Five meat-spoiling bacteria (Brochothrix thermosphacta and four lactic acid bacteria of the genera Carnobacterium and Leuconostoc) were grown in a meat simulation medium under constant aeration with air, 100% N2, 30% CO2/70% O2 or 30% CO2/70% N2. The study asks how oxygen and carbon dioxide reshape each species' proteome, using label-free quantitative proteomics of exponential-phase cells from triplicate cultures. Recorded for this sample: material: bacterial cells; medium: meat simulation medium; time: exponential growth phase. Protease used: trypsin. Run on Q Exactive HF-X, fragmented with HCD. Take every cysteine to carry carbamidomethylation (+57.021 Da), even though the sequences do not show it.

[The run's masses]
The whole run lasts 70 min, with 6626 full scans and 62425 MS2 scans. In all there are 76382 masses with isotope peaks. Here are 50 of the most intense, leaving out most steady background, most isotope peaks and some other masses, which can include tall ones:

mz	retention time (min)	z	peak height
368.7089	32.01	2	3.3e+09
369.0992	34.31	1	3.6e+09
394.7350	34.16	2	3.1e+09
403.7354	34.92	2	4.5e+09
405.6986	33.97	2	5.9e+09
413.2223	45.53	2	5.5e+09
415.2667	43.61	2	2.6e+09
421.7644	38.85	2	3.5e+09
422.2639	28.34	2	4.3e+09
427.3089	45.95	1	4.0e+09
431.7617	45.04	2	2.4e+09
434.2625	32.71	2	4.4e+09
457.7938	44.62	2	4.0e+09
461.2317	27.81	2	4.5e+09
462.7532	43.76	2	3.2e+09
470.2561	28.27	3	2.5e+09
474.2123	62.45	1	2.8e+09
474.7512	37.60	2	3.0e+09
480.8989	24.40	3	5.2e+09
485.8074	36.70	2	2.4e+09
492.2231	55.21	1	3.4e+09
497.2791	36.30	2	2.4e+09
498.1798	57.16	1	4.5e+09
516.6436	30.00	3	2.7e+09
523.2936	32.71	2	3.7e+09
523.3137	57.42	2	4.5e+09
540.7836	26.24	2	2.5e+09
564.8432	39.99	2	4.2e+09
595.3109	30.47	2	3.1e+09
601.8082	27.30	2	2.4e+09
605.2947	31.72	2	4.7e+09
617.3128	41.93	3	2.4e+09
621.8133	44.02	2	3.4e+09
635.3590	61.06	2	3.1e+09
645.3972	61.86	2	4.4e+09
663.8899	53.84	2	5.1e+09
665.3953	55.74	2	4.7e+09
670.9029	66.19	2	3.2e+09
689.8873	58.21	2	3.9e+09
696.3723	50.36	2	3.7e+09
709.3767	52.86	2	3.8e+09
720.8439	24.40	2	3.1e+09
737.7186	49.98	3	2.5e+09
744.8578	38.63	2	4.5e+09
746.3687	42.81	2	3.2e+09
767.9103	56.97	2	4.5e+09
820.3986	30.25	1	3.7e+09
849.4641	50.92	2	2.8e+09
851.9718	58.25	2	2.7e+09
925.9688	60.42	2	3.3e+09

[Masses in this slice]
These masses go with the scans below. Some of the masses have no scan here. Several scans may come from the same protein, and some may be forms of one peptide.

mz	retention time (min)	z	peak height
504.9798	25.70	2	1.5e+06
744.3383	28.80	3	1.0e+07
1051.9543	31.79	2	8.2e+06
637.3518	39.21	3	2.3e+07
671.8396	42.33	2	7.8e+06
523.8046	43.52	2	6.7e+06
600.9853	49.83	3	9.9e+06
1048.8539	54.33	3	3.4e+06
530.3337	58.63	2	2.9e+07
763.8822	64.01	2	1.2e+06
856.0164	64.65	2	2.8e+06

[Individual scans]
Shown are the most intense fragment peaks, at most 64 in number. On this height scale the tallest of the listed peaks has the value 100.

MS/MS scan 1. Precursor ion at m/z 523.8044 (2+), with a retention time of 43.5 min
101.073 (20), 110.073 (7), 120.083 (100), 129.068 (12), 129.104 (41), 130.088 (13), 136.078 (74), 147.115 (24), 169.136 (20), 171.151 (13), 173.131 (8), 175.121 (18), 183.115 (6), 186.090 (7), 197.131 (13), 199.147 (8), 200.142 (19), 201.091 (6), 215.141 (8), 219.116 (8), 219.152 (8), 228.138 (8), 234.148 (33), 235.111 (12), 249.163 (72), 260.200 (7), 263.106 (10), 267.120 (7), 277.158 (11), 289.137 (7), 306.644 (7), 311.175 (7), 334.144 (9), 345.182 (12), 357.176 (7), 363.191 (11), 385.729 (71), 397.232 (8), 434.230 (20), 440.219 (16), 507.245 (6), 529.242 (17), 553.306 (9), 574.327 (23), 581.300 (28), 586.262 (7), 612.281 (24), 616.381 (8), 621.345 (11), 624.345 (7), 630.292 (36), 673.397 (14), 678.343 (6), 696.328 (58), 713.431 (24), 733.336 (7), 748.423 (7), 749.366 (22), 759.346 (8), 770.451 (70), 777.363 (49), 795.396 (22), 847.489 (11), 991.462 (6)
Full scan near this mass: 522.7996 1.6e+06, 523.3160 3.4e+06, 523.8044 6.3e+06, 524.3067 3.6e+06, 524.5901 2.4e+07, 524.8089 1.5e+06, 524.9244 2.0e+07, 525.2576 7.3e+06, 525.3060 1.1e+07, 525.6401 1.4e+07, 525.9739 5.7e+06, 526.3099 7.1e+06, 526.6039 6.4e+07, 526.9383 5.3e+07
Best hit: LYPVNELAK
Probability: 98%
Source protein: ABC transporter permease (RAK27_15625, A0AAW9K2I8)
Annotation: 147.12: y1 | 574.33: y5 | 673.40: y6 | 770.45: y7 | 385.73: y7 2+ | 277.16: b2 | 129.10: y1-H2O | 130.09: y1-NH3 | 200.14: y2-H2O | 249.16: a2 | 311.18: int PVN | 440.22: int PVNE | 553.31: int PVNEL | 624.35: int PVNELA | 136.08: Imm-Y
Looks chimeric with: ERNETFVDFAESK, 3+, precursor 524.59. Ions: 234.15: y2 | 363.19: y3 | 434.23: y4 | 529.24: b4 | 581.30: y5 | 630.29: b5 | 696.33: y6 | 777.36: b6 | 795.40: y7 | 991.46: b8

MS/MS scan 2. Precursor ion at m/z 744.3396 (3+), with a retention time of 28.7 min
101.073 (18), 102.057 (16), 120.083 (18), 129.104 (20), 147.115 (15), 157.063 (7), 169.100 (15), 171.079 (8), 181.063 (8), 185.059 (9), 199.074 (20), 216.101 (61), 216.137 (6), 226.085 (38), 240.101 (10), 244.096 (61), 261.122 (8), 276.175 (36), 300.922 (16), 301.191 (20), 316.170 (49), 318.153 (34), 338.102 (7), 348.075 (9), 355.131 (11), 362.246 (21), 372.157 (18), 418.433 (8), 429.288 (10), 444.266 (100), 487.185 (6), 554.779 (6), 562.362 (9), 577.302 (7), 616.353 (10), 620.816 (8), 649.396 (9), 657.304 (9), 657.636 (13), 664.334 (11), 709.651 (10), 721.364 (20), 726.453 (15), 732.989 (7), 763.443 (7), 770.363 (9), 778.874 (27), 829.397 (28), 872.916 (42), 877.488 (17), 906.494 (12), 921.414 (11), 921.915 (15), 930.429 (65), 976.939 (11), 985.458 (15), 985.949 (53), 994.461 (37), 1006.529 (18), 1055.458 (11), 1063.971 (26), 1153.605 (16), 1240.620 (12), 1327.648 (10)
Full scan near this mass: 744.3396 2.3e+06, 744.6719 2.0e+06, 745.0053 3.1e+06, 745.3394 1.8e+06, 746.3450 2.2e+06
Best hit: NEQDSTDNSSFENNSSISKK
Probability: 99%
Source protein: Chromosomal replication initiator protein DnaA (dnaA, A0AAW9K941)
Annotation: 147.12: y1 | 362.25: y3 | 562.36: y5 | 649.40: y6 | 763.44: y7 | 877.49: y8 | 1006.53: y9 | 1153.61: y10 | 577.30: y10 2+ | 1240.62: y11 | 620.82: y11 2+ | 1327.65: y12 | 664.33: y12 2+ | 721.36: y13 2+ | 778.87: y14 2+ | 829.40: y15 2+ | 872.92: y16 2+ | 930.43: y17 2+ | 994.46: y18 2+ | 244.10: b2 | 372.16: b3 | 487.19: b4 | 129.10: y1-H2O | 770.36: y14-NH3 2+ | 921.41: y17-H2O 2+ | 921.92: y17-NH3 2+ | 985.46: y18-H2O 2+ | 985.95: y18-NH3 2+ | 226.09: b2-H2O | 355.13: b3-NH3 | 216.10: a2 | 216.14: int SK | 101.07: Imm-Q | 102.06: Imm-E | 120.08: Imm-F

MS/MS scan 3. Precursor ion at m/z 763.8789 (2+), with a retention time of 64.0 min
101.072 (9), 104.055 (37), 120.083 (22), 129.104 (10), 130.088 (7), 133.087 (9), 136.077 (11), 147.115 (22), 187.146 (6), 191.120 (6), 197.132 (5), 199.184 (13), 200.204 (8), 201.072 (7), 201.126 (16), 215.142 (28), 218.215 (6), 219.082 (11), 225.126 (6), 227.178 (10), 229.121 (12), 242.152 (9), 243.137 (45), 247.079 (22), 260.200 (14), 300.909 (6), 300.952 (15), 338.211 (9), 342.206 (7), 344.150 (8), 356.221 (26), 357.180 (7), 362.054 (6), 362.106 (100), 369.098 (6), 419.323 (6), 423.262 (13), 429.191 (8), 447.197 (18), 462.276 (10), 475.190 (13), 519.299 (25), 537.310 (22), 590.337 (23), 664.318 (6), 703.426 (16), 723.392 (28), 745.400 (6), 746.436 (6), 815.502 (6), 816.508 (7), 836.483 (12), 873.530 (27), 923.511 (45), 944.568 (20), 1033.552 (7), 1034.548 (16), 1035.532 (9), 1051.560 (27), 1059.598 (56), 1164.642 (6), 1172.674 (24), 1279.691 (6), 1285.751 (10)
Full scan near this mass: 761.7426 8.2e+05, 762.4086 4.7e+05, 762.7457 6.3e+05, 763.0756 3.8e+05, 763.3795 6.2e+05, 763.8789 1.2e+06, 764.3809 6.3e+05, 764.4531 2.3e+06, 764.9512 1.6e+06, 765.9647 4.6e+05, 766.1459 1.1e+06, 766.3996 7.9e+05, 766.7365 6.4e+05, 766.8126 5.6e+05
Best hit: MDDLQSLWNYLK isolated at M+1
Probability: 99%
Source protein: Chromosomal replication initiator protein DnaA (dnaA, A0AAW9K941)
Annotation: 147.12: y1 | 260.20: y2 | 423.26: y3 | 537.31: y4 | 723.39: y5 | 836.48: y6 | 923.51: y7 | 1051.56: y8 | 1164.64: y9 | 1279.69: y10 | 247.08: b2 | 362.11: b3 | 475.19: b4 | 129.10: y1-H2O | 130.09: y1-NH3 | 519.30: y4-H2O | 1033.55: y8-H2O | 1034.55: y8-NH3 | 219.08: a2 | 447.20: a4 | 344.15: int DDL | 357.18: int DLQ | 101.07: Imm-Q | 104.06: Imm-M | 136.08: Imm-Y

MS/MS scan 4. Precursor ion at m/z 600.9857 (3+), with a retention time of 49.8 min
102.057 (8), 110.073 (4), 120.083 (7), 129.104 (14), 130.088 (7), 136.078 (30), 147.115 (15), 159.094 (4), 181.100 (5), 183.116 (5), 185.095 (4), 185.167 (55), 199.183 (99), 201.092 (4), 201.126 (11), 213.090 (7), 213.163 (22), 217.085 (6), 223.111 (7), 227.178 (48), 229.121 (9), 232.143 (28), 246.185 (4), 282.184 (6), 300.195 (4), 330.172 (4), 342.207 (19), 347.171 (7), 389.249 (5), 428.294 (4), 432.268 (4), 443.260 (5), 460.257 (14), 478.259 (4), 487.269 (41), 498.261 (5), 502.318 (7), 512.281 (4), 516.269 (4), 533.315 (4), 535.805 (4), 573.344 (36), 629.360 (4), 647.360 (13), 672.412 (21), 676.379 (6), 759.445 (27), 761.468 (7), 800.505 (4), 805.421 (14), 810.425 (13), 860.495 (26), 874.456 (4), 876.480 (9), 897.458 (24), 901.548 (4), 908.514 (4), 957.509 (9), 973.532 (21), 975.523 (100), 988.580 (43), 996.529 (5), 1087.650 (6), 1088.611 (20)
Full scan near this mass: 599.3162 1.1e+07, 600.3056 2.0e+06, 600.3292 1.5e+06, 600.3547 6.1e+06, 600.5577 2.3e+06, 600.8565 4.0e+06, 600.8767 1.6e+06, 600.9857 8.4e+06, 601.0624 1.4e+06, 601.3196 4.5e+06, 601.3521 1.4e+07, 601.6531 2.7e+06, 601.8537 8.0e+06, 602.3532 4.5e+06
Best hit: FKESLAEVSYNTWVK
Probability: 99%
Source protein: Chromosomal replication initiator protein DnaA (dnaA, A0AAW9K941)
Annotation: 147.12: y1 | 246.19: y2 | 432.27: y3 | 533.32: y4 | 647.36: y5 | 810.43: y6 | 897.46: y7 | 996.53: y8 | 676.38: b6 | 805.42: b7 | 129.10: y1-H2O | 130.09: y1-NH3 | 102.06: Imm-E | 120.08: Imm-F | 136.08: Imm-Y | 159.09: Imm-W

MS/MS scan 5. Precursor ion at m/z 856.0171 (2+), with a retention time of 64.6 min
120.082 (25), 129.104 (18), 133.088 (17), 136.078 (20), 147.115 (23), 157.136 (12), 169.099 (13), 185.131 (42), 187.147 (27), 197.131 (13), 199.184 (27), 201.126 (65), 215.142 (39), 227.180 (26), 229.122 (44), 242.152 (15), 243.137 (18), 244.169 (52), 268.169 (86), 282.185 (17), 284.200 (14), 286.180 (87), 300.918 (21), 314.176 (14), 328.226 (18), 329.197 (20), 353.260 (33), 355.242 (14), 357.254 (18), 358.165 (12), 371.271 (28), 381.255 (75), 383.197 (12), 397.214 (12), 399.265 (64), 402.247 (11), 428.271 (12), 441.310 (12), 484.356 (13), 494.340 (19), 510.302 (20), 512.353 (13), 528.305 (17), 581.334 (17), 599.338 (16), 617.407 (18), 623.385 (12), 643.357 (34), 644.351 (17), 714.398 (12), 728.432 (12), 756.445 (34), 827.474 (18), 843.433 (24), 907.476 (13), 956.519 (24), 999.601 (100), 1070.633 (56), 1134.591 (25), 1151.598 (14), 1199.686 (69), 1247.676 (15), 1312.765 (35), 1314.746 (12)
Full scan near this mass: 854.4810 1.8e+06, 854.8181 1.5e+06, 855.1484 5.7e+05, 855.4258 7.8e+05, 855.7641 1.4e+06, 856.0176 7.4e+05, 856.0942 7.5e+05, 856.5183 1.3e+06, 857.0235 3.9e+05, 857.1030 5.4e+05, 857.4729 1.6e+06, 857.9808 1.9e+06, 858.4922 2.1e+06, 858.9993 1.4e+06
Best hit: LATLIEAPDAVFLLPK
Probability: 99%
Source protein: ABC transporter permease (RAK27_15625, A0AAW9K2I8)
Annotation: 147.12: y1 | 244.17: y2 | 357.25: y3 | 617.41: y5 | 999.60: y9 | 1070.63: y10 | 1199.69: y11 | 1312.77: y12 | 185.13: b2 | 286.18: b3 | 399.27: b4 | 512.35: b5 | 129.10: y1-H2O | 268.17: b3-H2O | 381.26: b4-H2O | 494.34: b5-H2O | 623.39: b6-H2O | 157.14: a2 | 371.27: a4 | 484.36: a5 | 169.10: int AP | 187.15: int TL-CO | 197.13: int TL-H2O | 199.18: int LI-CO | 215.14: int TL | 227.18: int LI | 243.14: int IE | 314.18: int IEA | 328.23: int TLI | 383.20: int PDAV | 643.36: int PDAVFL | 120.08: Imm-F

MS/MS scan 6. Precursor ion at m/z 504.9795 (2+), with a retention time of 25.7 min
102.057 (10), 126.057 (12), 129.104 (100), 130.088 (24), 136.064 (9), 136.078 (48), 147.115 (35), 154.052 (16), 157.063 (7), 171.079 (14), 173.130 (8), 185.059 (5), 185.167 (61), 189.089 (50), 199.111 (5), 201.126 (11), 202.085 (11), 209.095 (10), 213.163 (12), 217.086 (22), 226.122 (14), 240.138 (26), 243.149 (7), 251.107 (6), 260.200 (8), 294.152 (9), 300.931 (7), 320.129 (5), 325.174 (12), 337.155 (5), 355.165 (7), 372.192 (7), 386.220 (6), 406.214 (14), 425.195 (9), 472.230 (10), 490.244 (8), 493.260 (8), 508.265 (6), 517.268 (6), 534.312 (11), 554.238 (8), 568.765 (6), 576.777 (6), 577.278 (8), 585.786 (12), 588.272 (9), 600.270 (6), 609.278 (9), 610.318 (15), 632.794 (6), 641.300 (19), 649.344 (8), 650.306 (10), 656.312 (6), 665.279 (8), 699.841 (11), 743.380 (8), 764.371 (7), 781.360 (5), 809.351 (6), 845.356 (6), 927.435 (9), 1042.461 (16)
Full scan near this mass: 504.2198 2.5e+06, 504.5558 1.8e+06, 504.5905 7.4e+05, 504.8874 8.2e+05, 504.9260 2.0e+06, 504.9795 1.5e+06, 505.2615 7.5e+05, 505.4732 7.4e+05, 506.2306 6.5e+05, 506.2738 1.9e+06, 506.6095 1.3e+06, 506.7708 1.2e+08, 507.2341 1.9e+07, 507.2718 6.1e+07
Best hit: no reliable match

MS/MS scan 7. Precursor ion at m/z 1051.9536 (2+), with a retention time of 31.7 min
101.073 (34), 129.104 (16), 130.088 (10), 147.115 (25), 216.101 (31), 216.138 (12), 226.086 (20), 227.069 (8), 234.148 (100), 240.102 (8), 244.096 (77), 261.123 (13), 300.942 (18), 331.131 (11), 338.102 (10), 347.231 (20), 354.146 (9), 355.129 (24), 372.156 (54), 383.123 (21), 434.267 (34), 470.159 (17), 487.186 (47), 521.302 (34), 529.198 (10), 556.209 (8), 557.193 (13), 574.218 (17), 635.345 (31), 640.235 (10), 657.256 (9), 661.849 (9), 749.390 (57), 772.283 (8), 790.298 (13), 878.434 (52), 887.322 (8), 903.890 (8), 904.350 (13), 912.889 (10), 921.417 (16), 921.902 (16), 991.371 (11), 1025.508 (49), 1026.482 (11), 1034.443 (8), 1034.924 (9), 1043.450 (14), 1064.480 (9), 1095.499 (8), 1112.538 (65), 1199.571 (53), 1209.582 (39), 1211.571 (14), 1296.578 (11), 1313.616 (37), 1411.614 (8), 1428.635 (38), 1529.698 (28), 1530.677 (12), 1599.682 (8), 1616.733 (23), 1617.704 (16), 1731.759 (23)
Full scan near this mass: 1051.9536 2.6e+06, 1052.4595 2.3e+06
Compared with scan 2, the neutral mass is about 128.10 Da lighter. Recurring here: scan 2's b2, b3, b4 and y1. Moved by the same mass: scan 2's y3 to 234.15 (y2 here), y5 to 434.27 (y4 here), y6 to 521.30 (y5 here), y7 to 635.35 (y6 here), y8 to 749.39 (y7 here).
Best hit: NEQDSTDNSSFENNSSISK
Probability: 99%
Source protein: Chromosomal replication initiator protein DnaA (dnaA, A0AAW9K941)
Annotation: 147.12: y1 | 234.15: y2 | 347.23: y3 | 434.27: y4 | 521.30: y5 | 635.35: y6 | 749.39: y7 | 878.43: y8 | 1025.51: y9 | 1112.54: y10 | 1199.57: y11 | 1313.62: y12 | 1428.64: y13 | 1529.70: y14 | 1616.73: y15 | 1731.76: y16 | 244.10: b2 | 372.16: b3 | 487.19: b4 | 574.22: b5 | 790.30: b7 | 904.35: b8 | 991.37: b9 | 129.10: y1-H2O | 130.09: y1-NH3 | 216.14: y2-H2O | 1095.50: y10-NH3 | 1296.58: y12-NH3 | 1411.61: y13-NH3 | 1599.68: y15-NH3 | 921.42: y17-H2O 2+ | 921.90: y17-NH3 2+ | 226.09: b2-H2O | 227.07: b2-NH3 | 354.15: b3-H2O | 355.13: b3-NH3 | 470.16: b4-NH3 | 556.21: b5-H2O | 557.19: b5-NH3 | 657.26: b6-H2O | 772.28: b7-H2O | 887.32: b8-NH3 | 216.10: a2 | 1043.45: precursor-NH3 2+ | 331.13: int QDS | 101.07: Imm-Q

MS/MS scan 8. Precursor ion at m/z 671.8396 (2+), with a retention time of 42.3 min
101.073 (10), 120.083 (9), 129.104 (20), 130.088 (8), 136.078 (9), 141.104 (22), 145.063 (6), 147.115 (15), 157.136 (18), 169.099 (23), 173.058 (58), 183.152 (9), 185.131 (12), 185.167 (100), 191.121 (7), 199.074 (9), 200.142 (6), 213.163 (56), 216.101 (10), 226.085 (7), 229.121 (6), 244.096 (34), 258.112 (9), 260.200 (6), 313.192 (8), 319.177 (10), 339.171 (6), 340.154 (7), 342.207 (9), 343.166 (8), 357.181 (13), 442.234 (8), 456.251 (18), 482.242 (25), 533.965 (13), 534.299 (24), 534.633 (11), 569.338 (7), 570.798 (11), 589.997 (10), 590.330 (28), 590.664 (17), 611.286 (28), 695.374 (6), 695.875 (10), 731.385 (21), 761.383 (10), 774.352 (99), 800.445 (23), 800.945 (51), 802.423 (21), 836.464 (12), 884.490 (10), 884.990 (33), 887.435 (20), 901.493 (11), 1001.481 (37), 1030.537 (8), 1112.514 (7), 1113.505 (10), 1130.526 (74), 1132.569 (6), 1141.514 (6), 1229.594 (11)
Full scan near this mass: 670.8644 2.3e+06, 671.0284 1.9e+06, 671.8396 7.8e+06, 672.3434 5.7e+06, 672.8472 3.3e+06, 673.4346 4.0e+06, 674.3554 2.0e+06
Best hit: IVENIYEYSGR
Probability: 90%
Source protein: Chromosomal replication initiator protein DnaA (dnaA, A0AAW9K941)
Annotation: 319.18: y3 | 482.24: y4 | 611.29: y5 | 774.35: y6 | 887.44: y7 | 1001.48: y8 | 1130.53: y9 | 1229.59: y10 | 213.16: b2 | 342.21: b3 | 456.25: b4 | 569.34: b5 | 1112.51: y9-H2O | 1113.51: y9-NH3 | 185.17: a2 | 145.06: int SG | 216.10: int EN-CO | 226.09: int EN-H2O | 229.12: int VE | 244.10: int EN | 339.17: int ENI-H2O | 343.17: int VEN | 357.18: int ENI | 136.08: Imm-Y

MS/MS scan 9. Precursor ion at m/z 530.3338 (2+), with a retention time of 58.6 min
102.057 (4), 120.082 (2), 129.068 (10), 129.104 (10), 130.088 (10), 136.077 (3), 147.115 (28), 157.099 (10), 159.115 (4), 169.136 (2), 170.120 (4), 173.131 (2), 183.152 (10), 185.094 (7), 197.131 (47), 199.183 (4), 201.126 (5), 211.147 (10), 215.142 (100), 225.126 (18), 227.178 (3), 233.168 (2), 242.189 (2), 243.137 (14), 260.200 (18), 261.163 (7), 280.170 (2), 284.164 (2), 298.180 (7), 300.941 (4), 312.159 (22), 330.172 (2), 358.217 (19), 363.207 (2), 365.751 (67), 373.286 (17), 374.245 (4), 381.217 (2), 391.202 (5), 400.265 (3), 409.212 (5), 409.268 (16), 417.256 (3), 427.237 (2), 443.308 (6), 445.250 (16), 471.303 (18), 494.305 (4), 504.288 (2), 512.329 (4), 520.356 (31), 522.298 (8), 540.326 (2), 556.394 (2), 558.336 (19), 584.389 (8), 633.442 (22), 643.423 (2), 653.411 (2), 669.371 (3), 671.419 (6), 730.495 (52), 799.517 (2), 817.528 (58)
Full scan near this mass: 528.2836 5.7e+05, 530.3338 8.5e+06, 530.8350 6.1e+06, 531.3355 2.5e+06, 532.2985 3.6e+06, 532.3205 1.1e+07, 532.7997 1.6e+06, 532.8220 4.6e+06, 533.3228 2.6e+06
Best hit: EISPLFIIK
Probability: 99%
Source protein: Chromosomal replication initiator protein DnaA (dnaA, A0AAW9K941)
Annotation: 147.12: y1 | 260.20: y2 | 373.29: y3 | 520.36: y4 | 633.44: y5 | 730.50: y6 | 365.75: y6 2+ | 817.53: y7 | 409.27: y7 2+ | 243.14: b2 | 330.17: b3 | 129.10: y1-H2O | 130.09: y1-NH3 | 242.19: y2-H2O | 799.52: y7-H2O | 400.27: y7-H2O 2+ | 225.13: b2-H2O | 312.16: b3-H2O | 409.21: b4-H2O | 522.30: b5-H2O | 669.37: b6-H2O | 102.06: a1 | 215.14: a2 | 157.10: int SP-CO | 173.13: int IS-CO | 183.15: int PL-CO | 185.09: int SP | 199.18: int II-CO | 201.13: int IS | 211.15: int PL | 227.18: int II | 233.17: int LF-CO | 261.16: int LF | 280.17: int ISP-H2O | 298.18: int ISP | 358.22: int PLF | 445.25: int SPLF | 471.30: int PLFI | 584.39: int PLFII | 120.08: Imm-F

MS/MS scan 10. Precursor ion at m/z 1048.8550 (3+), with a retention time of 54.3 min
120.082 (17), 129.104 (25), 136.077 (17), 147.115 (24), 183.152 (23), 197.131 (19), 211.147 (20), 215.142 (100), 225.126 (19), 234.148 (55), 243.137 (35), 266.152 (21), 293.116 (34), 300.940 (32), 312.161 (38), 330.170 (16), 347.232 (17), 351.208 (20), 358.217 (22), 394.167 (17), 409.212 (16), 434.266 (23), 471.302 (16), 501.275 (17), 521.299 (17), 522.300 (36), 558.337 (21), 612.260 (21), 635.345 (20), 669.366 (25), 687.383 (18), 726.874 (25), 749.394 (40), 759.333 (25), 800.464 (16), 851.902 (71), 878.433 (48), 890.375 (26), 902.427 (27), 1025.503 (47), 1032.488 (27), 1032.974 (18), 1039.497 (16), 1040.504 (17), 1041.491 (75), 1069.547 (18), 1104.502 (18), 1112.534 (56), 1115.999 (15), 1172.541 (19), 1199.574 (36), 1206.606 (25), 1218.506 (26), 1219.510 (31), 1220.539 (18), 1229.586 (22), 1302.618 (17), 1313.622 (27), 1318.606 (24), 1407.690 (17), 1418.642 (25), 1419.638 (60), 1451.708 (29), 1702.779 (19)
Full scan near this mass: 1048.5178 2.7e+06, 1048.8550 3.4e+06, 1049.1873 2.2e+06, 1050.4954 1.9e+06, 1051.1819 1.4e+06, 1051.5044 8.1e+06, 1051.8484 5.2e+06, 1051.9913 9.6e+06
Best hit: EISPLFIIKNEQDSTDNSSFENNSSISK isolated at M+1
Probability: 99%
Source protein: Chromosomal replication initiator protein DnaA (dnaA, A0AAW9K941)
Annotation: 147.12: y1 | 234.15: y2 | 347.23: y3 | 434.27: y4 | 521.30: y5 | 635.35: y6 | 749.39: y7 | 878.43: y8 | 1025.50: y9 | 1112.53: y10 | 1199.57: y11 | 1313.62: y12 | 1116.00: y20 2+ | 1172.54: y21 2+ | 1302.62: y23 2+ | 1407.69: y25 2+ | 243.14: b2 | 330.17: b3 | 687.38: b6 | 800.46: b7 | 129.10: y1-H2O | 225.13: b2-H2O | 312.16: b3-H2O | 409.21: b4-H2O | 522.30: b5-H2O | 669.37: b6-H2O | 215.14: a2 | 183.15: int PL-CO | 211.15: int PL | 358.22: int PLF | 471.30: int PLFI | 120.08: Imm-F

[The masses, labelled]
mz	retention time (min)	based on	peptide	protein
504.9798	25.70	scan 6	unknown	-
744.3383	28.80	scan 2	NEQDSTDNSSFENNSSISKK	dnaA
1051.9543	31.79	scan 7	NEQDSTDNSSFENNSSISK	dnaA
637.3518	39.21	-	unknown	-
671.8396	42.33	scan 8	IVENIYEYSGR	dnaA
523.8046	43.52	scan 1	LYPVNELAK	ABC transporter permease (A0AAW9K2I8)
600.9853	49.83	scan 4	FKESLAEVSYNTWVK	dnaA
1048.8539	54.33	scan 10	EISPLFIIKNEQDSTDNSSFENNSSISK isolated at M+1	dnaA
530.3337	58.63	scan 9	EISPLFIIK	dnaA
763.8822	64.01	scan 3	MDDLQSLWNYLK isolated at M+1	dnaA
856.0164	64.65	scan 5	LATLIEAPDAVFLLPK	ABC transporter permease (A0AAW9K2I8)

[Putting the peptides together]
- Scans 1 and 5: 2 peptides of ABC transporter permease (RAK27_15625, A0AAW9K2I8). These scans cover residues 76-91 and 338-346 of its 410 residues.
- Scans 2, 3, 4, 7, 8, 9 and 10: 7 peptides of Chromosomal replication initiator protein DnaA (dnaA, A0AAW9K941). These scans cover residues 1-12, 15-29 and 62-101 of its 446 residues.